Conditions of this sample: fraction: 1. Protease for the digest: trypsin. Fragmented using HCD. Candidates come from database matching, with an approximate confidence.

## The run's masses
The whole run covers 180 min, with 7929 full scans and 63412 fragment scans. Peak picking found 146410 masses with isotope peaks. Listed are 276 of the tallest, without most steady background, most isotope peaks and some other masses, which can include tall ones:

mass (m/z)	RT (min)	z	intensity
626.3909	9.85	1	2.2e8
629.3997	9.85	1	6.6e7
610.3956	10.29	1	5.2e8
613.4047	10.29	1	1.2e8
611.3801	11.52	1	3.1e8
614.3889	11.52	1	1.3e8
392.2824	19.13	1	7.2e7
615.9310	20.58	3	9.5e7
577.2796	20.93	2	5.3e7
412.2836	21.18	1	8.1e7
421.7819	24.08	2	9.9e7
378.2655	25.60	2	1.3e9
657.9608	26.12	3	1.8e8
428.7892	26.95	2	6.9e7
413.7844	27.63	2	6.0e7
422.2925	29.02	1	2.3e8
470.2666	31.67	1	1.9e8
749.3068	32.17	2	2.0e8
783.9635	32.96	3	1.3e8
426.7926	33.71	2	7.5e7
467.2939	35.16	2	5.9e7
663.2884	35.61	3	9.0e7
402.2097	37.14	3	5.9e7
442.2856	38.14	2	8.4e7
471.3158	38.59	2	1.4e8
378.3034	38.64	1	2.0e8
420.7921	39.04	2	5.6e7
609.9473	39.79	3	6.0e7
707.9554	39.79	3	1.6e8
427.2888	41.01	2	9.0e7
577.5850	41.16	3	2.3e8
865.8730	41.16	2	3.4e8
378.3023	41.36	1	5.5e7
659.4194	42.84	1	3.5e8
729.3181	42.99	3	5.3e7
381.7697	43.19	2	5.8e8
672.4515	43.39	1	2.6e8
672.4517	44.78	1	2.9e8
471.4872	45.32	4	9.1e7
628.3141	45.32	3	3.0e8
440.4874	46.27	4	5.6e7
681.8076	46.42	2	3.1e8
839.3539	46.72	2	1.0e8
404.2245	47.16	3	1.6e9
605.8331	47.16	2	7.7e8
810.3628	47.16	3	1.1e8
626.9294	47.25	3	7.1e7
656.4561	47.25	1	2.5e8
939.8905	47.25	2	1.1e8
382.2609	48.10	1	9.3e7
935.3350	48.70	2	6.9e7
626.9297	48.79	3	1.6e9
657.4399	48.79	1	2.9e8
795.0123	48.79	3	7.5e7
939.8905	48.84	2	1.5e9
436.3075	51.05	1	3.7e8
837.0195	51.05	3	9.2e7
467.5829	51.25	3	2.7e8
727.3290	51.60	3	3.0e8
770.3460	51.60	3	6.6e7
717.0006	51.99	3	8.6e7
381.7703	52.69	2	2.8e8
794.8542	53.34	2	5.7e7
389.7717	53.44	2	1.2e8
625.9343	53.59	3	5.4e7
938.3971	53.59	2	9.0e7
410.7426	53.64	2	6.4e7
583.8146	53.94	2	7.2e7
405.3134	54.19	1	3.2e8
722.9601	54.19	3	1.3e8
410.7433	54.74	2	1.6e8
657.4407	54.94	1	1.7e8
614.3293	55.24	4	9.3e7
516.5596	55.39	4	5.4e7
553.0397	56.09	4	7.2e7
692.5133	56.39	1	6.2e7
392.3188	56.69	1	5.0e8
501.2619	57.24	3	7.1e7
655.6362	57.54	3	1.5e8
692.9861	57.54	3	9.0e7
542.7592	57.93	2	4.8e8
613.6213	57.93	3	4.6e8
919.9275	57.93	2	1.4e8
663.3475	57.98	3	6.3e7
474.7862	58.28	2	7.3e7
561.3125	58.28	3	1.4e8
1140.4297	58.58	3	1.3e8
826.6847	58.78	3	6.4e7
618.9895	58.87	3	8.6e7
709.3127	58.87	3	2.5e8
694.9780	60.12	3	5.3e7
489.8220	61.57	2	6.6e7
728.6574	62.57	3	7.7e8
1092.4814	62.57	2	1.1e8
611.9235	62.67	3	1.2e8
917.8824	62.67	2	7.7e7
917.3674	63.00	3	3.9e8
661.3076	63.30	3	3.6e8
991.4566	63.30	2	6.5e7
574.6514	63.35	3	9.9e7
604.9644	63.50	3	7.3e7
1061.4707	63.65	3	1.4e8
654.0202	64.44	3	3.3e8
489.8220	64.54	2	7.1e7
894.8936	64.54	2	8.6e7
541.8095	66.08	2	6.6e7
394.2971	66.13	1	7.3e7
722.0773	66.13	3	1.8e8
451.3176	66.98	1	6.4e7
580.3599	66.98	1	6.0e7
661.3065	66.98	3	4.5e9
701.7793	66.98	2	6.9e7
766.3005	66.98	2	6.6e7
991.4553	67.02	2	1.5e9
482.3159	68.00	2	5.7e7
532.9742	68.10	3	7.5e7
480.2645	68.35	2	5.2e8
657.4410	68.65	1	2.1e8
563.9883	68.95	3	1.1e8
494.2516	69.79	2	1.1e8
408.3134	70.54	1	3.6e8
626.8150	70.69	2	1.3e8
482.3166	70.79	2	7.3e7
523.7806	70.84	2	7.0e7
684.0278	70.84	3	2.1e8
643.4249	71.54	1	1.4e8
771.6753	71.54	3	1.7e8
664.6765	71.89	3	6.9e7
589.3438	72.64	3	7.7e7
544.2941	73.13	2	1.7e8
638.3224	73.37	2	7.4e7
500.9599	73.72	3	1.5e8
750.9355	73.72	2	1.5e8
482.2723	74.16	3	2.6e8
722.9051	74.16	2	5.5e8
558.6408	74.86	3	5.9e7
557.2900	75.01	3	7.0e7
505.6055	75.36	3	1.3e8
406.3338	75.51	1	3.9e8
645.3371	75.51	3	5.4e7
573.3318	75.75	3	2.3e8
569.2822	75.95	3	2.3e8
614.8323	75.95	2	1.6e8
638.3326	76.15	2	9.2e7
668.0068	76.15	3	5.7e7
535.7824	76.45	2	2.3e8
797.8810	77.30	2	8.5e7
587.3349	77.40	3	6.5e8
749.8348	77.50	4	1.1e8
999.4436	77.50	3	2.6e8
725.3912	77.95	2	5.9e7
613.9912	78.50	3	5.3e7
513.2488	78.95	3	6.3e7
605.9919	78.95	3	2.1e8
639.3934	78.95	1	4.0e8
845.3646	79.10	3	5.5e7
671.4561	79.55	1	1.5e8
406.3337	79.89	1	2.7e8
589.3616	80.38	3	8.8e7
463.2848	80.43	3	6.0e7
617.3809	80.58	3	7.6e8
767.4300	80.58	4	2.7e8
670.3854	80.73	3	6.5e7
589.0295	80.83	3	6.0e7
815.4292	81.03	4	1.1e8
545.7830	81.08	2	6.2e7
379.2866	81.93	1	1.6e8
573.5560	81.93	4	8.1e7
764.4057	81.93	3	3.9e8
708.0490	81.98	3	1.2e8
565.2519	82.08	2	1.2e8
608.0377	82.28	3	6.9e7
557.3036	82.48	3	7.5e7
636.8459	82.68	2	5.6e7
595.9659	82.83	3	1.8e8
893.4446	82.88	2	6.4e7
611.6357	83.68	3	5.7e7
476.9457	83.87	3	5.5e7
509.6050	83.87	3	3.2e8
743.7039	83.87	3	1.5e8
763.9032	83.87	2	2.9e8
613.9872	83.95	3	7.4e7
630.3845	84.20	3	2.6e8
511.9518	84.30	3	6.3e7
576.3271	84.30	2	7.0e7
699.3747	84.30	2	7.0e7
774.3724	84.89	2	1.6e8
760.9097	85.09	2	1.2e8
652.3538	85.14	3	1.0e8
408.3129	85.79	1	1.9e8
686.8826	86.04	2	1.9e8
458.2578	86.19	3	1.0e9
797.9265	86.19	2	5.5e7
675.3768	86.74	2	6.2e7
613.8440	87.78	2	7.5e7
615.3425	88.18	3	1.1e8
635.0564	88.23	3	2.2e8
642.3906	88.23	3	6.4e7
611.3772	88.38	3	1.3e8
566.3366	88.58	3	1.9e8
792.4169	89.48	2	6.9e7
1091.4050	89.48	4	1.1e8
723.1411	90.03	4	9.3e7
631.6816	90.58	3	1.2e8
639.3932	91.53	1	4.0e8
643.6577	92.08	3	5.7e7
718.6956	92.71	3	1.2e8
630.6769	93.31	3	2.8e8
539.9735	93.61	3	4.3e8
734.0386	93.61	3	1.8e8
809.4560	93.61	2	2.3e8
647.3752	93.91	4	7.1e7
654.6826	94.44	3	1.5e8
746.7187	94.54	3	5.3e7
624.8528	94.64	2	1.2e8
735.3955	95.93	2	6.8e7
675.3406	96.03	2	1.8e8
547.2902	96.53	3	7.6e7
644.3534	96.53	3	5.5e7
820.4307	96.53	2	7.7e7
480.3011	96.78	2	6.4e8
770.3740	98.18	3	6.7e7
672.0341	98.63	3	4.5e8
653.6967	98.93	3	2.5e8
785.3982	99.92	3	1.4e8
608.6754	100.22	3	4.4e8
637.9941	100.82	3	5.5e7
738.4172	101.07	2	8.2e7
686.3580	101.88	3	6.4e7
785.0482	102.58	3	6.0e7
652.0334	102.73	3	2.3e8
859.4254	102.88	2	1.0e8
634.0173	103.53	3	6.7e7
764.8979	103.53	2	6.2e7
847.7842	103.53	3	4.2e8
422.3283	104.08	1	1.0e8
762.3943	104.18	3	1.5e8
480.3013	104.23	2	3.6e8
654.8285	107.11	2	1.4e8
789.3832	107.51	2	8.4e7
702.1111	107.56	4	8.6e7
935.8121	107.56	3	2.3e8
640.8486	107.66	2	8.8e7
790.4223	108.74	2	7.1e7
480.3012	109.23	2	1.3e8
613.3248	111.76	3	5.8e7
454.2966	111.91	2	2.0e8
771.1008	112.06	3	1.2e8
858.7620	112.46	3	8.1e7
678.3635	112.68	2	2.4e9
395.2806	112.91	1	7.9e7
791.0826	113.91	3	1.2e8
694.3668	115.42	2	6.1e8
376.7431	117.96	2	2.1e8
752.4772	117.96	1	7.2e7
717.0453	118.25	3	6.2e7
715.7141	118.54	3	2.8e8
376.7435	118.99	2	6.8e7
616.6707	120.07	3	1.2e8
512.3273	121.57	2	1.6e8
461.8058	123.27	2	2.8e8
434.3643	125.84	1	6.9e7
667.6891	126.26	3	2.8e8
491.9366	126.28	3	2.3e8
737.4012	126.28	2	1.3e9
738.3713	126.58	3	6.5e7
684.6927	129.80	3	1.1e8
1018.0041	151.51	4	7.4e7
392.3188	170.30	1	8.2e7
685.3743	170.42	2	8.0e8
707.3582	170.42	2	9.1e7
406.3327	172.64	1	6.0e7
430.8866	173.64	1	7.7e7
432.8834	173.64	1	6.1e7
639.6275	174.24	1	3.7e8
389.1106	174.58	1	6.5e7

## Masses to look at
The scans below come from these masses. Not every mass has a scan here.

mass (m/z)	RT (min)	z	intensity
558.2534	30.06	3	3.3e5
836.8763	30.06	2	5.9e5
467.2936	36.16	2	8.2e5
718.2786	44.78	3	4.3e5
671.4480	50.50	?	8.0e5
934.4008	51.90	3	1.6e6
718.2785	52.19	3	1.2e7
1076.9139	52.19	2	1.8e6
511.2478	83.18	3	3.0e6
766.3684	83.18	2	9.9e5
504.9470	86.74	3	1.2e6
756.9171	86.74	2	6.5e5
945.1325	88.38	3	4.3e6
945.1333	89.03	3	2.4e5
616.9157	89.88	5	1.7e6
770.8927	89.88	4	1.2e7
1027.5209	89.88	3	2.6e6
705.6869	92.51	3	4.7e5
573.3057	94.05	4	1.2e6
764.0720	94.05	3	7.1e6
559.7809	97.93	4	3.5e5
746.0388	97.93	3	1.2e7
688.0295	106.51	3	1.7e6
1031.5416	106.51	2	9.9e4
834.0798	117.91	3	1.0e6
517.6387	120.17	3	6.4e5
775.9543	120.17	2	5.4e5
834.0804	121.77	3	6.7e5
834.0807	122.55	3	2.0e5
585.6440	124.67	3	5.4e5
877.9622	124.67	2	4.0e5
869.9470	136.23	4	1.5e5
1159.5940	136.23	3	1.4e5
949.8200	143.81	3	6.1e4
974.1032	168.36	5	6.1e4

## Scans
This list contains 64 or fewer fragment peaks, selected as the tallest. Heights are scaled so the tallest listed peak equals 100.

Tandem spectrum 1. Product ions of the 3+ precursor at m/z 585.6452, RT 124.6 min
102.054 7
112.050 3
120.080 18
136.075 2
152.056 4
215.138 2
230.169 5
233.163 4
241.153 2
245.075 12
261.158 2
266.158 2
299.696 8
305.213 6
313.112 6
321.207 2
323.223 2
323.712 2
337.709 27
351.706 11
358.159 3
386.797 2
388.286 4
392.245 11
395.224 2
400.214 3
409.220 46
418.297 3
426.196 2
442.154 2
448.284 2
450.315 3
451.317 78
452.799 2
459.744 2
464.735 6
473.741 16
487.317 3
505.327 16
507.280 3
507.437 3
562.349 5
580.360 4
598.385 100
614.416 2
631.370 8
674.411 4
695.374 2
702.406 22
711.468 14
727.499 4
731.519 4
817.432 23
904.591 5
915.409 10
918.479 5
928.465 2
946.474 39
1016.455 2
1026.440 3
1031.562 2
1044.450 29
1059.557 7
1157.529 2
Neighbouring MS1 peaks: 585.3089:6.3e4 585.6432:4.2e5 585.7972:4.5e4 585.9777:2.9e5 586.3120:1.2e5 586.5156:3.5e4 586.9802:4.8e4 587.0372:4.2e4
Fragment annotation: 451.317 (y1), 598.385 (y2), 299.696 (y2^2), 711.468 (y3), 392.245 (b1), 505.327 (b2), 562.349 (b3), 915.409 (b6), 1044.450 (b7), 1157.529 (b8), 487.317 (b2-H2O), 631.370 (b4-H3PO4), 702.406 (b5-H3PO4), 817.432 (b6-H3PO4), 946.474 (b7-H3PO4), 1026.440 (b7-H2O), 1059.557 (b8-H3PO4), 1016.455 (a7), 233.163 (internal LF-CO), 245.075 (internal DE), 261.158 (internal LF), 358.159 (internal DEL), 102.054 (Imm-E), 120.080 (Imm-F), 305.213 (intact tag)
Assignment: (+304.21)-SLGS(+79.97)ADELFK(+304.21)
Estimated confidence: high, 99%
Alternatives: none

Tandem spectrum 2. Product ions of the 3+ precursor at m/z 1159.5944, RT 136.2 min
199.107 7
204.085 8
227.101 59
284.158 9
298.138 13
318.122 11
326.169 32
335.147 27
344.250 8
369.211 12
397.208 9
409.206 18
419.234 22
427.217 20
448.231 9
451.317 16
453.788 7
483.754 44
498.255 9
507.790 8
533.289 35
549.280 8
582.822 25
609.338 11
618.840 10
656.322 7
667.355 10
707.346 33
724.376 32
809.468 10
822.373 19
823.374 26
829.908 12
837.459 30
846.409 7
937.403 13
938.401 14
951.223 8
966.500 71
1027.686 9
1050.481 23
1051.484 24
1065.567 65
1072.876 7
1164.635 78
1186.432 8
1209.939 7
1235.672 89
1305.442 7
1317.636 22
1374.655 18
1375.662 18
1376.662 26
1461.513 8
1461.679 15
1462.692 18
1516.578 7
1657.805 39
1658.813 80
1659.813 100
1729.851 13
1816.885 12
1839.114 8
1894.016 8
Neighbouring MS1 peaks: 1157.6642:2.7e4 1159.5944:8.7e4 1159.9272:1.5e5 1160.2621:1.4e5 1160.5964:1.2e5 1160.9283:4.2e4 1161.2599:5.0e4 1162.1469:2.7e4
Fragment annotation: 335.147 (y2), 448.231 (y3), 549.280 (y4), 707.346 (y6), 822.373 (y7), 937.403 (y8), 1050.481 (y9), 1317.636 (y12), 1374.655 (y13), 1461.679 (y14), 1657.805 (y16), 667.355 (b4), 724.376 (b5), 837.459 (b6), 966.500 (b7), 1065.567 (b8), 1164.635 (b9), 1235.672 (b10), 318.122 (y2-NH3), 809.468 (a6), 199.107 (internal PE-CO), 227.101 (internal PE), 284.158 (internal PVS), 298.138 (internal APE), 326.169 (internal PEV), 397.208 (internal VAPE), 427.217 (internal PEVT), 938.401 (y8 iso1), 1051.484 (y9 iso1), 1375.662 (y13 iso1), 1376.662 (y13 iso2), 1462.692 (y14 iso1)
Assignment: (+304.21)-STSSGLEVVAPEVTSAPVSGPGILDDSATIC(+57.02)R
Estimated confidence: high, 99%
Alternatives: none

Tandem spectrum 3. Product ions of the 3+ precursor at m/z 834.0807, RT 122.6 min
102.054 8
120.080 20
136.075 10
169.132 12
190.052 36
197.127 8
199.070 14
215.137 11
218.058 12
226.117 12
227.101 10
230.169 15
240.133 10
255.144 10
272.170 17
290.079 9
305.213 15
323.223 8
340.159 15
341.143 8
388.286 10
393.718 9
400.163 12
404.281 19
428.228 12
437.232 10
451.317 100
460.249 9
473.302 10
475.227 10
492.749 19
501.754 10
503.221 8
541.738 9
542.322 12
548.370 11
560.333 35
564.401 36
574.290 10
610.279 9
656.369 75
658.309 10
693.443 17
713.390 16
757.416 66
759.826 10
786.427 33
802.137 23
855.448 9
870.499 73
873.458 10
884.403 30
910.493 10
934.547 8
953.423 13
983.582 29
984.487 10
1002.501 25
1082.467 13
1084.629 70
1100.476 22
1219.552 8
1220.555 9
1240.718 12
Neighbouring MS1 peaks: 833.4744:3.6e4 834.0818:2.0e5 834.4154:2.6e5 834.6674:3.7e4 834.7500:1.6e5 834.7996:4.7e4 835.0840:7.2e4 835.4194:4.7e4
Fragment annotation: 272.170 (y2), 460.249 (y4), 656.369 (y6), 757.416 (y7), 870.499 (y8), 983.582 (y9), 1084.629 (y10), 1240.718 (y12), 404.281 (b1), 658.309 (b3), 884.403 (b5), 1100.476 (b7), 255.144 (y2-NH3), 473.302 (b2-H2O), 560.333 (b3-H3PO4), 786.427 (b5-H3PO4), 873.458 (b6-H3PO4), 953.423 (b6-H2O), 1002.501 (b7-H3PO4), 1082.467 (b7-H2O), 1219.552 (b9-H3PO4), 169.132 (internal PV-CO), 197.127 (internal PV), 215.137 (internal TL), 218.058 (internal C(+57.02)G), 227.101 (internal PE), 290.079 (internal EC(+57.02)), 102.054 (Imm-E), 305.213 (intact tag), 1220.555 (b9-H3PO4 iso1)
Assignment: (+304.21)-VSS(+79.97)PESEC(+57.02)GVTLLTPVTSPR
Estimated confidence: medium, 65%
Alternatives: (+304.21)-VS(+79.97)SPESEC(+57.02)GVTLLTPVTSPR - very low, 35%

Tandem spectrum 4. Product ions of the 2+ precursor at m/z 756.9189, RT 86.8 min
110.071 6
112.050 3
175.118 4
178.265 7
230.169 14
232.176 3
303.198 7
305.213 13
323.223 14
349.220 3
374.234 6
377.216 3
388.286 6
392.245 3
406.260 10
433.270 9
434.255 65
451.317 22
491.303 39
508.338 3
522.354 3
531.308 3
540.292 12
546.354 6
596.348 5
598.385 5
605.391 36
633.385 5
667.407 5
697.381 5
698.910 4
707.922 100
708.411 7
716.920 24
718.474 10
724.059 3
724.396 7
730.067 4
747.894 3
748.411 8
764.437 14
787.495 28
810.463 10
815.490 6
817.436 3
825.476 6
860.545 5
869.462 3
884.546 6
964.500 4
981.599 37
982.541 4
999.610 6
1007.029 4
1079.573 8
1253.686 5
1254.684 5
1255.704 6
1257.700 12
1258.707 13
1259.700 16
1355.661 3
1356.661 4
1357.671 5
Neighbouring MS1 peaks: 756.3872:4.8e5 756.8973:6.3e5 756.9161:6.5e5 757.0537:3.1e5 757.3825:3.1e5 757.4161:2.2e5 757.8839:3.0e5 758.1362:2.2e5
Fragment annotation: 451.317 (y1), 508.338 (y2), 605.391 (y3), 718.474 (y4), 1079.573 (y7), 540.292 (y7^2), 434.255 (b1), 531.308 (b2), 787.495 (y5-H3PO4), 884.546 (y6-H3PO4), 981.599 (y7-H3PO4), 491.303 (y7-H3PO4^2), 697.381 (b4-H3PO4), 810.463 (b5-H3PO4), 406.260 (a1), 707.922 (precursor-H3PO4^2), 305.213 (intact tag)
Assignment: (+304.21)-EPPS(+79.97)LPGK(+304.21)
Estimated confidence: high, 99%
Alternatives: none

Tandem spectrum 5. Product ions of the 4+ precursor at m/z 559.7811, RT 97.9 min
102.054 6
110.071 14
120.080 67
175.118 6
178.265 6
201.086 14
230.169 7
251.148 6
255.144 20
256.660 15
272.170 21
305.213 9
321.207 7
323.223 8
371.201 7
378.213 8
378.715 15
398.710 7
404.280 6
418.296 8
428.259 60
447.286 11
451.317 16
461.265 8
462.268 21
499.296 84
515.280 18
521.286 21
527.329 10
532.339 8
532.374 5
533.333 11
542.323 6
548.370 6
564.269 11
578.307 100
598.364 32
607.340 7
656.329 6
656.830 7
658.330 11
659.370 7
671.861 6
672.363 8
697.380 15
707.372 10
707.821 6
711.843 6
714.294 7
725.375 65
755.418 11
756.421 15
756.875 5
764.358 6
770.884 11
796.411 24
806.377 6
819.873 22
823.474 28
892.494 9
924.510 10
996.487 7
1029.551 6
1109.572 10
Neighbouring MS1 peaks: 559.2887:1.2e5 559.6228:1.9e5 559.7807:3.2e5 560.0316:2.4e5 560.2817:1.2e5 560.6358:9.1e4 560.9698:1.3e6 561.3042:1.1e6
Fragment annotation: 175.118 (y1), 272.170 (y2), 428.259 (y4), 499.296 (y5), 598.364 (y6), 823.474 (y8), 564.269 (y10^2), 656.329 (y12^2), 521.286 (b2), 578.307 (b3), 725.375 (b4), 796.411 (b5), 996.487 (b7), 1109.572 (b8), 819.873 (b12^2), 255.144 (y2-NH3), 892.494 (y9-H3PO4), 1029.551 (y10-H3PO4), 515.280 (y10-H3PO4^2), 607.340 (y12-H3PO4^2), 671.861 (y13-H3PO4^2), 711.843 (y13-H2O^2), 658.330 (b10-H3PO4^2), 770.884 (b12-H3PO4^2), 697.380 (a4), 201.086 (internal AE), 251.148 (internal IH), 102.054 (Imm-E), 110.071 (Imm-H), 120.080 (Imm-F), 305.213 (intact tag), 656.830 (y12^2 iso1), 672.363 (y13-H3PO4^2 iso1)
Assignment: (+304.21)-TDGFAEAIHS(+79.97)PQVAGVPR
Estimated confidence: high, 99%
Alternatives: none

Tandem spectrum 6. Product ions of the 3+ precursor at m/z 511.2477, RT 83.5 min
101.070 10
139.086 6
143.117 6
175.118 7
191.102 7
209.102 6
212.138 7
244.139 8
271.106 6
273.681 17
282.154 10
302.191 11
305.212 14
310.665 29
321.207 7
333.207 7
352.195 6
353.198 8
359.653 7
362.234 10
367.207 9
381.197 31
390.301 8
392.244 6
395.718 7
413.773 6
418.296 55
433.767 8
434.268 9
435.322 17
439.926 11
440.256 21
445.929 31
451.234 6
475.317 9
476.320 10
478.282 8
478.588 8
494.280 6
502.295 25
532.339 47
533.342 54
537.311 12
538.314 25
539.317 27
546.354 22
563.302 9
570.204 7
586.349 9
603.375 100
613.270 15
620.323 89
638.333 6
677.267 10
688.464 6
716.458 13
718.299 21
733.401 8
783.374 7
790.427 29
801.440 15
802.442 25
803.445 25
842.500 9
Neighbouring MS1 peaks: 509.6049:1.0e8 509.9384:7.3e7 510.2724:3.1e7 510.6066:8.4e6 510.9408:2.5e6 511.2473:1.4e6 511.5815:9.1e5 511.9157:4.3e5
Fragment annotation: 175.118 (y1), 418.296 (b1), 546.354 (b2), 603.375 (b3), 716.458 (b4), 244.139 (y2-H3PO4), 381.197 (y3-H3PO4), 191.102 (y3-H3PO4^2), 494.280 (y4-H3PO4), 718.299 (y6-H3PO4), 359.653 (y6-H3PO4^2), 586.349 (b3-NH3), 842.500 (b6-H3PO4), 390.301 (a1), 688.464 (a4), 478.588 (precursor-H3PO4^3), 101.070 (Imm-Q), 305.212 (intact tag)
Assignment: (+304.21)-LQGLGS(+79.97)IHS(+79.97)R
Estimated confidence: high, 99%
Alternatives: none

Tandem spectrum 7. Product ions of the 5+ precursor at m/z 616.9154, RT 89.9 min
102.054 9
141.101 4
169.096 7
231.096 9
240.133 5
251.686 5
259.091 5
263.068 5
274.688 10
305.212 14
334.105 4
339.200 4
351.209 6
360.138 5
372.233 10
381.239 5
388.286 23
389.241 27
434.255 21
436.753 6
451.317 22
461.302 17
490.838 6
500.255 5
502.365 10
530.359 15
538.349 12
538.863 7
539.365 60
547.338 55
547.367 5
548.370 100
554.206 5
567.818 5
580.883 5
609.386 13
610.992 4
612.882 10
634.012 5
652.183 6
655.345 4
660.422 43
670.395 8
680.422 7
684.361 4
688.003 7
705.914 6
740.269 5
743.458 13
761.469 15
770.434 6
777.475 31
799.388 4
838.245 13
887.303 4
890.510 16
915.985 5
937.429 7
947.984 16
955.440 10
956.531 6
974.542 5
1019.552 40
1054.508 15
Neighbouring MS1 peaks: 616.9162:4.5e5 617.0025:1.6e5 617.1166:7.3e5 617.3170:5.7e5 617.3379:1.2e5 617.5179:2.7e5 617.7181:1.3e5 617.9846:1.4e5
Fragment annotation: 451.317 (y1), 548.370 (y2), 274.688 (y2^2), 490.838 (y3^2), 539.365 (y4^2), 612.882 (y5^2), 670.395 (y6^2), 705.914 (y7^2), 770.434 (y8^2), 688.003 (y12^3), 434.255 (b1), 547.338 (b2), 660.422 (b3), 761.469 (b4), 890.510 (b5), 1019.552 (b6), 530.359 (y2-H2O), 580.883 (y5-CH4SO^2), 743.458 (b4-H2O), 231.096 (internal TE), 259.091 (internal EE), 263.068 (internal DM(+15.99)), 334.105 (internal ADM(+15.99)), 360.138 (internal TEE), 652.183 (internal PS(+79.97)EEE), 102.054 (Imm-E), 305.212 (intact tag)
Assignment: (+304.21)-EIITEEPS(+79.97)EEEADM(+15.99)PK(+304.21)PK(+304.21)
Estimated confidence: high, 99%
Alternatives: none

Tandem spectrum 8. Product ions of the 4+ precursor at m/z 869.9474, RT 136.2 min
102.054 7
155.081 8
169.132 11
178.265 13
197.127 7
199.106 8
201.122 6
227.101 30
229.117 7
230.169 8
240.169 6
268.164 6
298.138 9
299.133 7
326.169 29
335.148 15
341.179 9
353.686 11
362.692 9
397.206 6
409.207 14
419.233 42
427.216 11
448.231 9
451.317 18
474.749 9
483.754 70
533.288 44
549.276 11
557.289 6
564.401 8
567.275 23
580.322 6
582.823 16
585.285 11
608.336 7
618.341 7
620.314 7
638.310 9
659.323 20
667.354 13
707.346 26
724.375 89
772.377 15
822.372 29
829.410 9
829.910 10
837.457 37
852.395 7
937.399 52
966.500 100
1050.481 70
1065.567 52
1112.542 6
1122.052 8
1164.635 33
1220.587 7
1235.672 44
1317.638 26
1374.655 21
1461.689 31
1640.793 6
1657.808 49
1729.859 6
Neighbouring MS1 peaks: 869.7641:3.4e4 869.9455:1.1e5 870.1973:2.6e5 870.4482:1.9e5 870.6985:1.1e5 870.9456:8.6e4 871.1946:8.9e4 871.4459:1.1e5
Same neutral mass as scan 2, in a different charge state and at about the same time. Shared peaks include that scan's y6, y7, y8, y9, y12, y13, y14 and y16.
Fragment annotation: 335.148 (y2), 448.231 (y3), 549.276 (y4), 620.314 (y5), 707.346 (y6), 822.372 (y7), 937.399 (y8), 1050.481 (y9), 1220.587 (y11), 1317.638 (y12), 659.323 (y12^2), 1374.655 (y13), 1461.689 (y14), 1657.808 (y16), 829.410 (y16^2), 580.322 (b3), 667.354 (b4), 724.375 (b5), 837.457 (b6), 966.500 (b7), 1065.567 (b8), 1164.635 (b9), 1235.672 (b10), 772.377 (y15-NH3^2), 1640.793 (y16-NH3), 1112.542 (y22-H2O^2), 155.081 (internal GP), 169.132 (internal PV-CO), 197.127 (internal PV), 199.106 (internal PE-CO), 201.122 (internal VT), 227.101 (internal PE), 229.117 (internal EV), 268.164 (internal VAP), 298.138 (internal APE), 299.133 (internal SGPG), 326.169 (internal PEV), 341.179 (internal PVSG), 397.206 (internal VAPE), 427.216 (internal PEVT), 585.285 (internal PEVTSA), 102.054 (Imm-E), 829.910 (y16^2 iso1)
Assignment: (+304.21)-STSSGLEVVAPEVTSAPVSGPGILDDSATIC(+57.02)R
Estimated confidence: high, 99%
Alternatives: none

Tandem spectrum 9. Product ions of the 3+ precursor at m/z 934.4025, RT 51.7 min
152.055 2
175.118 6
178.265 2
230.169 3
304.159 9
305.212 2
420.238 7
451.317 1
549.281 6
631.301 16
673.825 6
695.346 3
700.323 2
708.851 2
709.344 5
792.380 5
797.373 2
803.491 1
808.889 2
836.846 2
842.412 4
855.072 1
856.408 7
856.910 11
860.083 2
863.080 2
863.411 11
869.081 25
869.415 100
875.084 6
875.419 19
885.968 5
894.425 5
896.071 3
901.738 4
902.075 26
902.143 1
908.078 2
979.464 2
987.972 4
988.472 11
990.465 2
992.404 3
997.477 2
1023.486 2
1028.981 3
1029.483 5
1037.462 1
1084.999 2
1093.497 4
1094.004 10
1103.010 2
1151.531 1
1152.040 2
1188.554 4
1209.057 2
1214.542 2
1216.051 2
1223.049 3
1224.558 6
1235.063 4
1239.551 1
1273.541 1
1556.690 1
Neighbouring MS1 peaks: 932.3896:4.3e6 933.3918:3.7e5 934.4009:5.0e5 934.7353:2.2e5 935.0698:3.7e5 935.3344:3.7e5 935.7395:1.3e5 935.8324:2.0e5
Fragment annotation: 175.118 (y1), 304.159 (y2), 631.301 (y5), 992.404 (y8), 420.238 (b1), 549.281 (b2), 990.465 (b6), 673.825 (b9^2), 709.344 (b10^2), 700.323 (y6-H3PO4), 797.373 (y7-H3PO4), 894.425 (y8-H3PO4), 792.380 (b12-H3PO4^2), 856.408 (b13-H3PO4^2), 901.738 (precursor-H3PO4^3), 305.212 (intact tag), 856.910 (b13-H3PO4^2 iso1)
Assignment: (+304.21)-DEPSQEAERAPS(+79.97)QPPS(+79.97)PTEER
Estimated confidence: high, 98%
Alternatives: none

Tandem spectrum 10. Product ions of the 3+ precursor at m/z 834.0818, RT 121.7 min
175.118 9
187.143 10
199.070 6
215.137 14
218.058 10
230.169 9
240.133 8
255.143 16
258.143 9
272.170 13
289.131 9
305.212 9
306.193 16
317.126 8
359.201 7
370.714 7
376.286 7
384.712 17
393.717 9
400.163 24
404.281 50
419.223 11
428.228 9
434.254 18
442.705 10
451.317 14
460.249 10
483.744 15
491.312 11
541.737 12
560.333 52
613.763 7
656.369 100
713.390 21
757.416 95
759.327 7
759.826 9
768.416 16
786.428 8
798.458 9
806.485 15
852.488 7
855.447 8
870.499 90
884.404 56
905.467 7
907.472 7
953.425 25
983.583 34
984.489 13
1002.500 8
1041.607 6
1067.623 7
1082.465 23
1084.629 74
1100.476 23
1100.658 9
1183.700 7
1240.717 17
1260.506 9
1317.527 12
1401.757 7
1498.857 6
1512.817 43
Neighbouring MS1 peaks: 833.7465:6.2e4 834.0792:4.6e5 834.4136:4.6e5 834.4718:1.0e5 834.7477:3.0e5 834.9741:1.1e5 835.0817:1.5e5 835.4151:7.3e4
Fragment annotation: 175.118 (y1), 272.170 (y2), 359.201 (y3), 460.249 (y4), 656.369 (y6), 757.416 (y7), 870.499 (y8), 983.583 (y9), 1084.629 (y10), 1183.700 (y11), 1240.717 (y12), 404.281 (b1), 491.312 (b2), 884.404 (b5), 1100.476 (b7), 1260.506 (b8), 1317.527 (b9), 255.143 (y2-NH3), 852.488 (y8-H2O), 560.333 (b3-H3PO4), 786.428 (b5-H3PO4), 953.425 (b6-H2O), 1002.500 (b7-H3PO4), 1082.465 (b7-H2O), 376.286 (a1), 187.143 (internal TL-CO), 215.137 (internal TL), 218.058 (internal C(+57.02)G), 240.133 (internal GVT-H2O), 258.143 (internal GVT), 317.126 (internal C(+57.02)GV), 305.212 (intact tag)
Assignment: (+304.21)-VSS(+79.97)PESEC(+57.02)GVTLLTPVTSPR
Estimated confidence: high, 98%
Alternatives: none

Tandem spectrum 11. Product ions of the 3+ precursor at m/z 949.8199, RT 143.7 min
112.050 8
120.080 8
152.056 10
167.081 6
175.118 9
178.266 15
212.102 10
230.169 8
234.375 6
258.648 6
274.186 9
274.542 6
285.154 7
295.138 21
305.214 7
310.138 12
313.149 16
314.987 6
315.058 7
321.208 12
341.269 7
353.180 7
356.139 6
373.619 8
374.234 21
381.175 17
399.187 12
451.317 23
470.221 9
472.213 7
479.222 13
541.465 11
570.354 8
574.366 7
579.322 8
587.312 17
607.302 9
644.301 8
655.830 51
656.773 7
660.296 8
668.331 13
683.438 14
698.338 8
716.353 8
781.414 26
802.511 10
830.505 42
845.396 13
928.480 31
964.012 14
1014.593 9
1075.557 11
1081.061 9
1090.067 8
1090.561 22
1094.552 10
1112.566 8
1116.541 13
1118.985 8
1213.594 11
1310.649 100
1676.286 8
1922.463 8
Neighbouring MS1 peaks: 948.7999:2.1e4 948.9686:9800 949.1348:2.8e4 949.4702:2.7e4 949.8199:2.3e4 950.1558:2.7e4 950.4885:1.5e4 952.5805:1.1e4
Fragment annotation: 175.118 (y1), 274.186 (y2), 587.312 (y5), 716.353 (y6), 845.396 (y7), 1116.541 (y10), 1213.594 (y11), 607.302 (y11^2), 1310.649 (y12), 655.830 (y12^2), 1090.561 (y20^2), 472.213 (b1), 668.331 (b3), 781.414 (b4), 928.480 (b5), 1112.566 (b7), 285.154 (y5-H2O^2), 698.338 (y6-H2O), 570.354 (b3-H3PO4), 683.438 (b4-H3PO4), 830.505 (b5-H3PO4), 1014.593 (b7-H3PO4), 1094.552 (b7-H2O), 212.102 (internal PN), 295.138 (internal PNT-H2O), 313.149 (internal PNT), 353.180 (internal PPSA), 120.080 (Imm-F), 305.214 (intact tag)
Assignment: (+304.21)-S(+79.97)PVLFPSPNTLPPSALEEPSEVR
Estimated confidence: high, 99%
Alternatives: none

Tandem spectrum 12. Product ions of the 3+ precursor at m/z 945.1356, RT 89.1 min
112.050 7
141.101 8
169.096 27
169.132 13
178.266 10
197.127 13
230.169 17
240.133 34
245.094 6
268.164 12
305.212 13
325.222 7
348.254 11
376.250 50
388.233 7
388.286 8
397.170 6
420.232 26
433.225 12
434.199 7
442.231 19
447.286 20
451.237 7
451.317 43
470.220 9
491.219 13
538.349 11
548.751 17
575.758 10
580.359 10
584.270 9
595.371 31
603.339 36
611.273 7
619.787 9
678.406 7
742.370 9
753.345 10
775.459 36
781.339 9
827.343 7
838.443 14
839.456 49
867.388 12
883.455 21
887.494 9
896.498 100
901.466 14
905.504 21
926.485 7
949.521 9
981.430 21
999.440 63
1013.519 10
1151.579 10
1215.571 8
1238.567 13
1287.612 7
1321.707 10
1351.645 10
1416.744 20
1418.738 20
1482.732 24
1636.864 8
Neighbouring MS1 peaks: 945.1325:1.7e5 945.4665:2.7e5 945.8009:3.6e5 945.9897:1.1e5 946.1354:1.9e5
Fragment annotation: 451.317 (y1), 538.349 (y2), 595.371 (y3), 839.456 (y5), 420.232 (y5^2), 926.485 (y6), 1013.519 (y7), 1215.571 (y9), 1482.732 (y12), 376.250 (b1), 447.286 (b2), 999.440 (b7), 1238.567 (b10), 1351.645 (b11), 678.406 (y4-CH4SO), 775.459 (y5-CH4SO), 388.233 (y5-CH4SO^2), 949.521 (y7-CH4SO), 1151.579 (y9-CH4SO), 1418.738 (y12-CH4SO), 603.339 (b4-H3PO4), 867.388 (b6-H2O), 901.466 (b7-H3PO4), 981.430 (b7-H2O), 348.254 (a1), 141.101 (internal PA-CO), 169.096 (internal PA), 169.132 (internal PV-CO), 197.127 (internal PV), 240.133 (internal PAA), 245.094 (internal PM(+15.99)), 268.164 (internal PVA), 470.220 (internal PVASD), 305.212 (intact tag)
Assignment: (+304.21)-AASS(+79.97)PSNPAALPVASDSSPM(+15.99)GSK(+304.21)
Estimated confidence: fairly high, 85%
Alternatives: (+304.21)-AAS(+79.97)SPSNPAALPVASDSSPM(+15.99)GSK(+304.21) - very low, 10%

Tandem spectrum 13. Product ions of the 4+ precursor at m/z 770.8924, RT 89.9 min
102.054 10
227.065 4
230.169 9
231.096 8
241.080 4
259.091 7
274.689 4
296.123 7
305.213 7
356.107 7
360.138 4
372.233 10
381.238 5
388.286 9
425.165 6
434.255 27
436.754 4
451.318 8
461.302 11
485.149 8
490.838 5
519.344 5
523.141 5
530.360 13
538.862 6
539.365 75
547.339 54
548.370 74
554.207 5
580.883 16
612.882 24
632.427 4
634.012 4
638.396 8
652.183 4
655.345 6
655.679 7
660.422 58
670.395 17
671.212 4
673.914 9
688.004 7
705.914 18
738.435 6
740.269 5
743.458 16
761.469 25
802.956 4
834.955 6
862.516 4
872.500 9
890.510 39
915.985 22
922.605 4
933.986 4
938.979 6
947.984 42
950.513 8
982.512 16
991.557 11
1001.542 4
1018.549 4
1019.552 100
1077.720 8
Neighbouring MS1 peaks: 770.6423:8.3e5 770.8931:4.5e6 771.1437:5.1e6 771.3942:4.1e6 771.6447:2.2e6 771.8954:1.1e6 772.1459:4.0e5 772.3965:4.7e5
The same neutral mass as scan 7, in a different charge state and at about the same time. Recurring here: that scan's y2, y2^2, y3^2, y4^2, y5^2, y6^2, y7^2 and y12^3.
Fragment annotation: 451.318 (y1), 548.370 (y2), 274.689 (y2^2), 490.838 (y3^2), 1077.720 (y4), 539.365 (y4^2), 612.882 (y5^2), 670.395 (y6^2), 705.914 (y7^2), 834.955 (y9^2), 688.004 (y12^3), 434.255 (b1), 547.339 (b2), 660.422 (b3), 761.469 (b4), 890.510 (b5), 1019.552 (b6), 530.360 (y2-H2O), 580.883 (y5-CH4SO^2), 638.396 (y6-CH4SO^2), 673.914 (y7-CH4SO^2), 802.956 (y9-CH4SO^2), 933.986 (y11-H3PO4^2), 982.512 (y12-H3PO4^2), 743.458 (b4-H2O), 872.500 (b5-H2O), 1001.542 (b6-H2O), 519.344 (a2), 632.427 (a3), 862.516 (a5), 991.557 (a6), 231.096 (internal TE), 241.080 (internal EE-H2O), 259.091 (internal EE), 360.138 (internal TEE), 523.141 (internal EEPS(+79.97)), 652.183 (internal PS(+79.97)EEE), 102.054 (Imm-E), 305.213 (intact tag)
Assignment: (+304.21)-EIITEEPS(+79.97)EEEADM(+15.99)PK(+304.21)PK(+304.21)
Estimated confidence: high, 99%
Alternatives: none

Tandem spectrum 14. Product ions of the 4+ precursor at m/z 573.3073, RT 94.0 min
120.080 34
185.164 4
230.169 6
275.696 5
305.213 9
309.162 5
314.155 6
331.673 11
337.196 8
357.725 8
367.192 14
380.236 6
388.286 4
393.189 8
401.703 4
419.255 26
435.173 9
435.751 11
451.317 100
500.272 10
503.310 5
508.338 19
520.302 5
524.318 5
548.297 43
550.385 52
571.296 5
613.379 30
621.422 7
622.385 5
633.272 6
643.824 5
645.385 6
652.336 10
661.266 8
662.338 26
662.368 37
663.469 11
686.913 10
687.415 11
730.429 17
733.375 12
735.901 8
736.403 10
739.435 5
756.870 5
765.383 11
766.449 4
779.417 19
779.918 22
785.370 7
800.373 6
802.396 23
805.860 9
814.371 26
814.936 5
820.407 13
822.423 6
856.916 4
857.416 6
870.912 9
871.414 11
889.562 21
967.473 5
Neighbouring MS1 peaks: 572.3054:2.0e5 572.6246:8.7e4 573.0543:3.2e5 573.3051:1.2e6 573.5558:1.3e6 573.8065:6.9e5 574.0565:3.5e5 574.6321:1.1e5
Fragment annotation: 451.317 (y1), 550.385 (y2), 275.696 (y2^2), 663.469 (y3), 889.562 (y5), 662.368 (y8^2), 735.901 (y9^2), 779.417 (y10^2), 814.936 (y11^2), 419.255 (b1), 548.297 (b2), 662.338 (b3), 733.375 (b4), 820.407 (b5), 967.473 (b6), 814.371 (b11^2), 870.912 (b12^2), 613.379 (y8-H3PO4^2), 686.913 (y9-H3PO4^2), 730.429 (y10-H3PO4^2), 802.396 (b5-H2O), 652.336 (b9-H3PO4^2), 765.383 (b11-H3PO4^2), 805.860 (b11-NH3^2), 520.302 (a2), 435.173 (internal PRT(+79.97)), 661.266 (internal PRT(+79.97)PE), 120.080 (Imm-F), 305.213 (intact tag), 687.415 (y9-H3PO4^2 iso1), 736.403 (y9^2 iso1), 779.918 (y10^2 iso1), 871.414 (b12^2 iso1)
Assignment: (+304.21)-NENASFPRT(+79.97)PELVK(+304.21)
Estimated confidence: high, 99%
Alternatives: none

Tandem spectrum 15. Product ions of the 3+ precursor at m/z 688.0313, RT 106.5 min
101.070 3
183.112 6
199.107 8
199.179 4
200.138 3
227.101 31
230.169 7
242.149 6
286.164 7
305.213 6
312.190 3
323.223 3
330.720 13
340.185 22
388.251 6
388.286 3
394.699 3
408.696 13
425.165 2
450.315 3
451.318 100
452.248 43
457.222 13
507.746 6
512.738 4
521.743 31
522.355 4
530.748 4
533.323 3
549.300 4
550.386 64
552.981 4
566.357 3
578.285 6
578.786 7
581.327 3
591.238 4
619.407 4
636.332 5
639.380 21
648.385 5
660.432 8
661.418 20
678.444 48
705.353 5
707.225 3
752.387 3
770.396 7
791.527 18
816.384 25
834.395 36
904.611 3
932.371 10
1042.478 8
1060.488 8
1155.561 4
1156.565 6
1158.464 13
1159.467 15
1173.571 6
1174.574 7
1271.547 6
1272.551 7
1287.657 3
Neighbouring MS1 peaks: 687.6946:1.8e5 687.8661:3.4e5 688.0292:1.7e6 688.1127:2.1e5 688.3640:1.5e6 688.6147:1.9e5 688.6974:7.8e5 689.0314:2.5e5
Fragment annotation: 451.318 (y1), 550.386 (y2), 678.444 (y3), 791.527 (y4), 904.611 (y5), 452.248 (b1), 549.300 (b2), 636.332 (b3), 932.371 (b5), 1158.464 (b7), 1271.547 (b8), 660.432 (y3-H2O), 661.418 (y3-NH3), 705.353 (b4-H3PO4), 834.395 (b5-H3PO4), 1060.488 (b7-H3PO4), 1173.571 (b8-H3PO4), 199.107 (internal EP-CO), 227.101 (internal EP), 242.149 (internal IQ), 340.185 (internal PEL), 581.327 (internal PELIQ), 707.225 (internal PSS(+79.97)EPE), 101.070 (Imm-Q), 305.213 (intact tag), 1159.467 (b7 iso1), 1174.574 (b8-H3PO4 iso1), 1272.551 (b8 iso1)
Assignment: (+304.21)-M(+15.99)PSS(+79.97)EPELIQVK(+304.21)
Estimated confidence: fairly high, 95%
Alternatives: none

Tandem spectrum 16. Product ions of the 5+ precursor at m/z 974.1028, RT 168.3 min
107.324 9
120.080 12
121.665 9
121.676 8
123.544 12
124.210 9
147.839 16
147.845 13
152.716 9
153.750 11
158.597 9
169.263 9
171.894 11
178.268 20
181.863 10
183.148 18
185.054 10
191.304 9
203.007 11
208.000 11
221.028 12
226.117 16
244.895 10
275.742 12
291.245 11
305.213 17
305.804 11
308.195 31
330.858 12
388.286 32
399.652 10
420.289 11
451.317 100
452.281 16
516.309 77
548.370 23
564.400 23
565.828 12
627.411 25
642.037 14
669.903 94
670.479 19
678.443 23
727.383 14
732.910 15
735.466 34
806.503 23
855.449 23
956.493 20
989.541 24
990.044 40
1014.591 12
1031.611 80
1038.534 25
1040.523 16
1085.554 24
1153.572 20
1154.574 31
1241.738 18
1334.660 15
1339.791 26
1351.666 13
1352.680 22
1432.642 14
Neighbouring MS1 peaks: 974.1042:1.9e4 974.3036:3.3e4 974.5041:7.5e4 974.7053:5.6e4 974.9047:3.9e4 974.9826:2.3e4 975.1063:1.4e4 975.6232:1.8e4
Fragment annotation: 451.317 (y1), 564.400 (y2), 678.443 (y3), 735.466 (y4), 806.503 (y5), 1031.611 (y8), 516.309 (y8^2), 1241.738 (y10), 669.903 (y11^2), 452.281 (b1), 855.449 (b5), 956.493 (b6), 1038.534 (b13^2), 1014.591 (y8-NH3), 1153.572 (b8-H3PO4), 1351.666 (b10-H3PO4), 989.541 (b13-H3PO4^2), 226.117 (internal PGA), 308.195 (internal PPL), 627.411 (internal PPK(+304.21)), 120.080 (Imm-F), 305.213 (intact tag), 990.044 (b13-H3PO4^2 iso1), 1352.680 (b10-H3PO4 iso1)
Assignment: (+304.21)-FTSSQTQS(+79.97)PTPPK(+304.21)PPS(+79.97)PSFELGLSNFPPLPGAAGNLK(+304.21)
Estimated confidence: low, 45%
Alternatives: (+304.21)-FTSSQTQSPT(+79.97)PPK(+304.21)PPS(+79.97)PSFELGLSNFPPLPGAAGNLK(+304.21) - very low, 15%; (+304.21)-FTSSQTQS(+79.97)PTPPK(+304.21)PPSPS(+79.97)FELGLSNFPPLPGAAGNLK(+304.21) - very low, 10%; (+304.21)-FTSSQTQS(+79.97)PTPPK(+304.21)PPSPSFELGLS(+79.97)NFPPLPGAAGNLK(+304.21) - very low, 10%

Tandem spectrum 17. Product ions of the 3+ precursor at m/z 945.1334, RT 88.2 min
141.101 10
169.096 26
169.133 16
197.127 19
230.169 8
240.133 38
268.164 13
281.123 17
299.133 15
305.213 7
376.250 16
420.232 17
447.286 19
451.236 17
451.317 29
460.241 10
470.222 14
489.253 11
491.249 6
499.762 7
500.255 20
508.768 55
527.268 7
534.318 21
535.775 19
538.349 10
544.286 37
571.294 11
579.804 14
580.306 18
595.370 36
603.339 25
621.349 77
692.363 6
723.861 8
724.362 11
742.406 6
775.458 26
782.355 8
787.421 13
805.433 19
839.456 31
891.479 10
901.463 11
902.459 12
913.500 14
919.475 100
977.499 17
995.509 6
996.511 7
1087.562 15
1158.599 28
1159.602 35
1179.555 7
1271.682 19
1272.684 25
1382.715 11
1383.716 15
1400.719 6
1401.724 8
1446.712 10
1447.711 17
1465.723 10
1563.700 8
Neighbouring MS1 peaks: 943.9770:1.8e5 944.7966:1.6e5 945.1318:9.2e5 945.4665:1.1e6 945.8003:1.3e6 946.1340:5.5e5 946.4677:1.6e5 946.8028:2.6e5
The same precursor as scan 12. A modification may sit on another residue here, which would move the fragments between the two sites. The peaks in common include that scan's b1, b2, y1, y2, y3, y5 and y5^2.
Fragment annotation: 451.317 (y1), 538.349 (y2), 595.370 (y3), 742.406 (y4), 839.456 (y5), 420.232 (y5^2), 376.250 (b1), 447.286 (b2), 534.318 (b3), 621.349 (b4), 805.433 (b6), 919.475 (b7), 1087.562 (b9), 1158.599 (b10), 1271.682 (b11), 775.458 (y5-CH4SO), 995.509 (y7-H3PO4), 603.339 (b4-H2O), 787.421 (b6-H2O), 901.463 (b7-H2O), 891.479 (a7), 141.101 (internal PA-CO), 169.096 (internal PA), 169.133 (internal PV-CO), 197.127 (internal PV), 240.133 (internal PAA), 268.164 (internal PVA), 281.123 (internal PSN-H2O), 299.133 (internal PSN), 470.222 (internal PVASD), 305.213 (intact tag), 902.459 (b7-H2O iso1), 996.511 (y7-H3PO4 iso1), 1159.602 (b10 iso1), 1272.684 (b11 iso1)
Assignment: (+304.21)-AASSPSNPAALPVASDSS(+79.97)PM(+15.99)GSK(+304.21)
Estimated confidence: medium, 70%
Alternatives: (+304.21)-AASSPSNPAALPVASDS(+79.97)SPM(+15.99)GSK(+304.21) - very low, 20%; (+304.21)-AASSPSNPAALPVAS(+79.97)DSSPM(+15.99)GSK(+304.21) - very low, 5%

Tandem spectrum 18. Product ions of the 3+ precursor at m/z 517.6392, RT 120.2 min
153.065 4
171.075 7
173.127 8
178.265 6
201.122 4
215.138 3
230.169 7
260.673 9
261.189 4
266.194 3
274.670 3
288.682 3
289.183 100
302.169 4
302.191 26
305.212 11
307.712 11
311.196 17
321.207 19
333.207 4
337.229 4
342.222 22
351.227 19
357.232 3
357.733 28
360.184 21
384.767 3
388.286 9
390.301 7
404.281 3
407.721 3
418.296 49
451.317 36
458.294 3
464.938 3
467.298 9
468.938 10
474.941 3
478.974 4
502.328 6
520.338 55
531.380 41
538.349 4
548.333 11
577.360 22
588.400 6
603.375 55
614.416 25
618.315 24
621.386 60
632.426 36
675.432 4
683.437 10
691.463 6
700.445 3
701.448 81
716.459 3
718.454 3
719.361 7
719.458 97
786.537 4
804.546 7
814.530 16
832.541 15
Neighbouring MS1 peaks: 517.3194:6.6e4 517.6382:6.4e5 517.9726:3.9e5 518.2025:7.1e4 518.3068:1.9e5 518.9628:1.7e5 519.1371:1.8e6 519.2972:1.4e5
Fragment annotation: 451.317 (y1), 618.315 (y2), 719.361 (y3), 360.184 (y3^2), 418.296 (b1), 531.380 (b2), 632.426 (b3), 719.458 (b4), 832.541 (b5), 520.338 (y2-H3PO4), 260.673 (y2-H3PO4^2), 621.386 (y3-H3PO4), 311.196 (y3-H3PO4^2), 407.721 (y4-H2O^2), 614.416 (b3-H2O), 701.448 (b4-H2O), 814.530 (b5-H2O), 390.301 (a1), 691.463 (a4), 804.546 (a5), 173.127 (internal SI-CO), 201.122 (internal SI), 215.138 (internal LT), 302.169 (internal LTS), 305.212 (intact tag)
Assignment: (+304.21)-LLTSITS(+79.97)K(+304.21)
Estimated confidence: high, 99%
Alternatives: none

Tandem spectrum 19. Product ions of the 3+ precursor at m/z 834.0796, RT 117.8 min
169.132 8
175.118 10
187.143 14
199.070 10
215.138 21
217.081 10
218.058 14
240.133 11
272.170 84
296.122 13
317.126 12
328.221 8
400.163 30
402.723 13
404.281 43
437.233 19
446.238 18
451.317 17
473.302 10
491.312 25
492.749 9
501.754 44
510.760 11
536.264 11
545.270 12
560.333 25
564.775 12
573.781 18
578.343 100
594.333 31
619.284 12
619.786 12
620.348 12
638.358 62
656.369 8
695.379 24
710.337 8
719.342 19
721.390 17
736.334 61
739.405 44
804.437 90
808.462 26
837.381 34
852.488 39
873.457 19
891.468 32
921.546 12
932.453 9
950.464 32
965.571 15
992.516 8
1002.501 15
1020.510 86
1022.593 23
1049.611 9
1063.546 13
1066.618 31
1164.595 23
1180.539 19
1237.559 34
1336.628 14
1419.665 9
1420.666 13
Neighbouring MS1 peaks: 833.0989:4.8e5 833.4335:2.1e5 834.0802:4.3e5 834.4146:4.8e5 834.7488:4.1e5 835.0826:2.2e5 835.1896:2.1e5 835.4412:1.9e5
The same precursor as scan 10, but 4 min earlier. A modification may sit on another residue here, which would move the fragments between the two sites. The peaks in common include that scan's b1, b2, y1 and y2.
Fragment annotation: 175.118 (y1), 272.170 (y2), 736.334 (y6), 837.381 (y7), 950.464 (y8), 1063.546 (y9), 1164.595 (y10), 404.281 (b1), 491.312 (b2), 578.343 (b3), 804.437 (b5), 891.468 (b6), 1020.510 (b7), 1180.539 (b8), 1237.559 (b9), 1336.628 (b10), 638.358 (y6-H3PO4), 739.405 (y7-H3PO4), 852.488 (y8-H3PO4), 932.453 (y8-H2O), 965.571 (y9-H3PO4), 1066.618 (y10-H3PO4), 473.302 (b2-H2O), 560.333 (b3-H2O), 873.457 (b6-H2O), 1002.501 (b7-H2O), 1419.665 (b11-H2O), 992.516 (a7), 187.143 (internal TL-CO), 199.070 (internal ES-H2O), 215.138 (internal TL), 217.081 (internal ES), 218.058 (internal C(+57.02)G), 317.126 (internal C(+57.02)GV), 328.221 (internal TLL), 1420.666 (b11-H2O iso1)
Assignment: (+304.21)-VSSPESEC(+57.02)GVTLLTPVTS(+79.97)PR
Estimated confidence: fairly high, 90%
Alternatives: (+304.21)-VSSPESEC(+57.02)GVTLLTPVT(+79.97)SPR - very low, 5%

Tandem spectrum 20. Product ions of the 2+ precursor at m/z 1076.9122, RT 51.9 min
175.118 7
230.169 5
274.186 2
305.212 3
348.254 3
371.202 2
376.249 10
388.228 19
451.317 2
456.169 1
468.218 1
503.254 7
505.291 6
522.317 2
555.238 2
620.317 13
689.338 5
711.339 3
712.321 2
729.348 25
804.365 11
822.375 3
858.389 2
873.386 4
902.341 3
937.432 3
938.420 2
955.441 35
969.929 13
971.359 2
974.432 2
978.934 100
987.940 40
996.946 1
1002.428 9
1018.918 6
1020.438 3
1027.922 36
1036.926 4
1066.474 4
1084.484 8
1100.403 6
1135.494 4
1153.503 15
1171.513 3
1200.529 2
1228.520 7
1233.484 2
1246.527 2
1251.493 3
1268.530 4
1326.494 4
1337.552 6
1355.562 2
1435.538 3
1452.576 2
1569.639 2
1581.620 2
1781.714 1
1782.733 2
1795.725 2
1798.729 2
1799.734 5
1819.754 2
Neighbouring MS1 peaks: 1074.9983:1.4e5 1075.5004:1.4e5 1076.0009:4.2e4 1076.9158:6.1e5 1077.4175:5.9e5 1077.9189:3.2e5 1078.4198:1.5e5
Fragment annotation: 175.118 (y1), 274.186 (y2), 388.228 (y3), 503.254 (y4), 729.348 (y6), 858.389 (y7), 955.441 (y8), 1084.484 (y9), 376.249 (b1), 505.291 (b2), 620.317 (b3), 902.341 (b5), 371.202 (y3-NH3), 711.339 (y6-H2O), 712.321 (y6-NH3), 937.432 (y8-H2O), 938.420 (y8-NH3), 1066.474 (y9-H2O), 1153.503 (y10-H3PO4), 1268.530 (y11-H3PO4), 1435.538 (y12-H3PO4), 689.338 (b4-H3PO4), 804.365 (b5-H3PO4), 971.359 (b6-H3PO4), 1100.403 (b7-H3PO4), 1326.494 (b9-H3PO4), 348.254 (a1), 1027.922 (precursor-H3PO4^2), 456.169 (internal PEDN), 555.238 (internal PEDNV), 305.212 (intact tag)
Assignment: (+304.21)-AEDS(+79.97)DS(+79.97)EPEPEDNVR
Estimated confidence: high, 99%
Alternatives: none

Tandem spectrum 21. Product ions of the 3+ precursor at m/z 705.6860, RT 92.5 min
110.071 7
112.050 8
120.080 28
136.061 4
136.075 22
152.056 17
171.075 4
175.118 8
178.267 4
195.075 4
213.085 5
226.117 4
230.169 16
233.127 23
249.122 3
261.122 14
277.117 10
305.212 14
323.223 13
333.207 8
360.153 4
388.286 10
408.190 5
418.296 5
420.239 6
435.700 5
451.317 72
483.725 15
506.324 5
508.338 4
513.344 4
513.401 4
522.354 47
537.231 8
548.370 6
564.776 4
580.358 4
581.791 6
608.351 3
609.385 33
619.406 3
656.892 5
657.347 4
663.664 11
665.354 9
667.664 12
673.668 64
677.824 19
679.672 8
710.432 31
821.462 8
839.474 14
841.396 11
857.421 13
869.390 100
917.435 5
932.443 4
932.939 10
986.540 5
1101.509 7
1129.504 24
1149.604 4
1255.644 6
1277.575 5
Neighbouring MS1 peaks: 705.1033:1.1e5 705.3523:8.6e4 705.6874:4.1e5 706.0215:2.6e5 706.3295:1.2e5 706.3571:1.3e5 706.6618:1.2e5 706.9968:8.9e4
Fragment annotation: 451.317 (y1), 522.354 (y2), 609.385 (y3), 710.432 (y4), 839.474 (y5), 986.540 (y6), 1149.604 (y7), 420.239 (b1), 869.390 (b5), 1129.504 (b7), 821.462 (y5-H2O), 841.396 (a5), 1101.509 (a7), 233.127 (internal YP-CO), 249.122 (internal FE-CO), 261.122 (internal YP), 277.117 (internal FE), 408.190 (internal PYF), 537.231 (internal PYFE), 120.080 (Imm-F), 136.075 (Imm-Y), 305.212 (intact tag)
Assignment: (+304.21)-DNGDYPYFETSAK(+304.21)
Estimated confidence: high, 99%
Alternatives: none

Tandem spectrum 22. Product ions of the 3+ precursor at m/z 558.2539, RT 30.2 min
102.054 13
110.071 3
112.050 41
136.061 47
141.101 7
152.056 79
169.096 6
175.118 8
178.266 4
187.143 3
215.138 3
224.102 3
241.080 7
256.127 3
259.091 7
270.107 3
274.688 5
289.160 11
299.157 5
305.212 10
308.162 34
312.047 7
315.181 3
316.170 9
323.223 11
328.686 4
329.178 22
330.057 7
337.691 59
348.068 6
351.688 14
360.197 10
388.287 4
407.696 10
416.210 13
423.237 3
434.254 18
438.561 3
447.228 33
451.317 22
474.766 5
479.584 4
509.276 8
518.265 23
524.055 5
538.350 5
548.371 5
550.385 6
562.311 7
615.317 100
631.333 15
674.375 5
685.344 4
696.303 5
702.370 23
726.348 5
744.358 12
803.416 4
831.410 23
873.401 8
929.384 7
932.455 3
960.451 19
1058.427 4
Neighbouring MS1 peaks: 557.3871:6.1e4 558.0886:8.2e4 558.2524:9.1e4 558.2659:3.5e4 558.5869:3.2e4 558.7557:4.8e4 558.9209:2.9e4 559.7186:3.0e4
Fragment annotation: 175.118 (y1), 289.160 (y3), 360.197 (y4), 447.228 (y5), 518.265 (y6), 615.317 (y7), 308.162 (y7^2), 744.358 (y8), 873.401 (y9), 434.254 (b1), 562.311 (b2), 929.384 (b5), 1058.427 (b6), 299.157 (y7-H2O^2), 726.348 (y8-H2O), 631.333 (b3-H3PO4), 702.370 (b4-H3PO4), 831.410 (b5-H3PO4), 960.451 (b6-H3PO4), 141.101 (internal PA-CO), 169.096 (internal PA), 241.080 (internal EE-H2O), 256.127 (internal PAS), 259.091 (internal EE), 102.054 (Imm-E), 305.212 (intact tag)
Assignment: (+304.21)-EQS(+79.97)AEEPASAGGR
Estimated confidence: high, 99%
Alternatives: none

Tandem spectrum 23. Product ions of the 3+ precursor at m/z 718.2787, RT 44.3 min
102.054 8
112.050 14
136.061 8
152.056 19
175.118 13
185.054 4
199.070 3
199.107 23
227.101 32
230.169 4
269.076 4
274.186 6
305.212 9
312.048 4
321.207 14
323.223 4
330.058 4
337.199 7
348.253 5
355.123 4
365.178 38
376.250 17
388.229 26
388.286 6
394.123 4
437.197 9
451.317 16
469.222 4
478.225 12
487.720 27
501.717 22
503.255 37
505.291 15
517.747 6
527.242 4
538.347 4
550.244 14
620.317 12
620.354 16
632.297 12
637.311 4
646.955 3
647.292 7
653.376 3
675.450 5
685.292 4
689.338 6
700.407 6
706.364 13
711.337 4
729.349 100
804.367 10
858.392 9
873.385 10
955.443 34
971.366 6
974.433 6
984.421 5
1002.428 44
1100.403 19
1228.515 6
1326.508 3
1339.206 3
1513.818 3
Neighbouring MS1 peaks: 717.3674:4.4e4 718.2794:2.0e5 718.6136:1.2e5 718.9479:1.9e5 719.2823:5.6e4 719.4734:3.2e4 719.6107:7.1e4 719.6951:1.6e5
The same neutral mass as scan 20, in a different charge state, but 8 min earlier. The peaks in common include that scan's b3, y1, y2, y3, y4, y6, y7 and y8.
Fragment annotation: 175.118 (y1), 274.186 (y2), 388.229 (y3), 503.255 (y4), 632.297 (y5), 729.349 (y6), 365.178 (y6^2), 858.392 (y7), 955.443 (y8), 478.225 (y8^2), 376.250 (b1), 505.291 (b2), 620.317 (b3), 711.337 (y6-H2O), 469.222 (y8-H2O^2), 689.338 (b4-H3PO4), 804.367 (b5-H3PO4), 971.366 (b6-H3PO4), 1100.403 (b7-H3PO4), 1326.508 (b9-H3PO4), 348.253 (a1), 199.107 (internal EP-CO), 227.101 (internal EP), 102.054 (Imm-E), 305.212 (intact tag)
Assignment: (+304.21)-AEDS(+79.97)DS(+79.97)EPEPEDNVR
Estimated confidence: high, 98%
Alternatives: none

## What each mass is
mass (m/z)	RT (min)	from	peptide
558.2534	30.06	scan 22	(+304.21)-EQS(+79.97)AEEPASAGGR
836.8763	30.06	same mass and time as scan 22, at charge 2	(+304.21)-EQS(+79.97)AEEPASAGGR
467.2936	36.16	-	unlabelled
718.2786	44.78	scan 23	(+304.21)-AEDS(+79.97)DS(+79.97)EPEPEDNVR
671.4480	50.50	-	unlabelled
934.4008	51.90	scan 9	(+304.21)-DEPSQEAERAPS(+79.97)QPPS(+79.97)PTEER
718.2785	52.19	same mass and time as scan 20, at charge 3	(+304.21)-AEDS(+79.97)DS(+79.97)EPEPEDNVR
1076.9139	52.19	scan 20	(+304.21)-AEDS(+79.97)DS(+79.97)EPEPEDNVR
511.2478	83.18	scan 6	(+304.21)-LQGLGS(+79.97)IHS(+79.97)R
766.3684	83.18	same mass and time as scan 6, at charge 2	(+304.21)-LQGLGS(+79.97)IHS(+79.97)R
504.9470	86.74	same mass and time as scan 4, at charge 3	(+304.21)-EPPS(+79.97)LPGK(+304.21)
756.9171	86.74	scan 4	(+304.21)-EPPS(+79.97)LPGK(+304.21)
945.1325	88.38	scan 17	(+304.21)-AASSPSNPAALPVASDSS(+79.97)PM(+15.99)GSK(+304.21) (site uncertain)
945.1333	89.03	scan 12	(+304.21)-AASS(+79.97)PSNPAALPVASDSSPM(+15.99)GSK(+304.21) (site uncertain)
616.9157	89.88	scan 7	(+304.21)-EIITEEPS(+79.97)EEEADM(+15.99)PK(+304.21)PK(+304.21)
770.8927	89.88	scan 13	(+304.21)-EIITEEPS(+79.97)EEEADM(+15.99)PK(+304.21)PK(+304.21)
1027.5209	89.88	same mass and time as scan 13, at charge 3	(+304.21)-EIITEEPS(+79.97)EEEADM(+15.99)PK(+304.21)PK(+304.21)
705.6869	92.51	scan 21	(+304.21)-DNGDYPYFETSAK(+304.21)
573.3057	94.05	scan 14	(+304.21)-NENASFPRT(+79.97)PELVK(+304.21)
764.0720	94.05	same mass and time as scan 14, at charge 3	(+304.21)-NENASFPRT(+79.97)PELVK(+304.21)
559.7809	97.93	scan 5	(+304.21)-TDGFAEAIHS(+79.97)PQVAGVPR
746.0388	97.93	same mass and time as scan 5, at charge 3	(+304.21)-TDGFAEAIHS(+79.97)PQVAGVPR
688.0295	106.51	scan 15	(+304.21)-M(+15.99)PSS(+79.97)EPELIQVK(+304.21)
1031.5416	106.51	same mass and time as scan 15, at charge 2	(+304.21)-M(+15.99)PSS(+79.97)EPELIQVK(+304.21)
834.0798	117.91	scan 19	(+304.21)-VSSPESEC(+57.02)GVTLLTPVTS(+79.97)PR (site uncertain)
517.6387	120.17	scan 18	(+304.21)-LLTSITS(+79.97)K(+304.21)
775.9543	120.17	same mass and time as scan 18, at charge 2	(+304.21)-LLTSITS(+79.97)K(+304.21)
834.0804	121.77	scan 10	(+304.21)-VSS(+79.97)PESEC(+57.02)GVTLLTPVTSPR
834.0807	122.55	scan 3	(+304.21)-VSS(+79.97)PESEC(+57.02)GVTLLTPVTSPR (site uncertain)
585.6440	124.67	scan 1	(+304.21)-SLGS(+79.97)ADELFK(+304.21)
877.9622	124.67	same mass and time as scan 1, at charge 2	(+304.21)-SLGS(+79.97)ADELFK(+304.21)
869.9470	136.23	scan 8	(+304.21)-STSSGLEVVAPEVTSAPVSGPGILDDSATIC(+57.02)R
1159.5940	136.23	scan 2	(+304.21)-STSSGLEVVAPEVTSAPVSGPGILDDSATIC(+57.02)R
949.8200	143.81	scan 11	(+304.21)-S(+79.97)PVLFPSPNTLPPSALEEPSEVR
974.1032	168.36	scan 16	(+304.21)-FTSSQTQS(+79.97)PTPPK(+304.21)PPS(+79.97)PSFELGLSNFPPLPGAAGNLK(+304.21) (only a guess)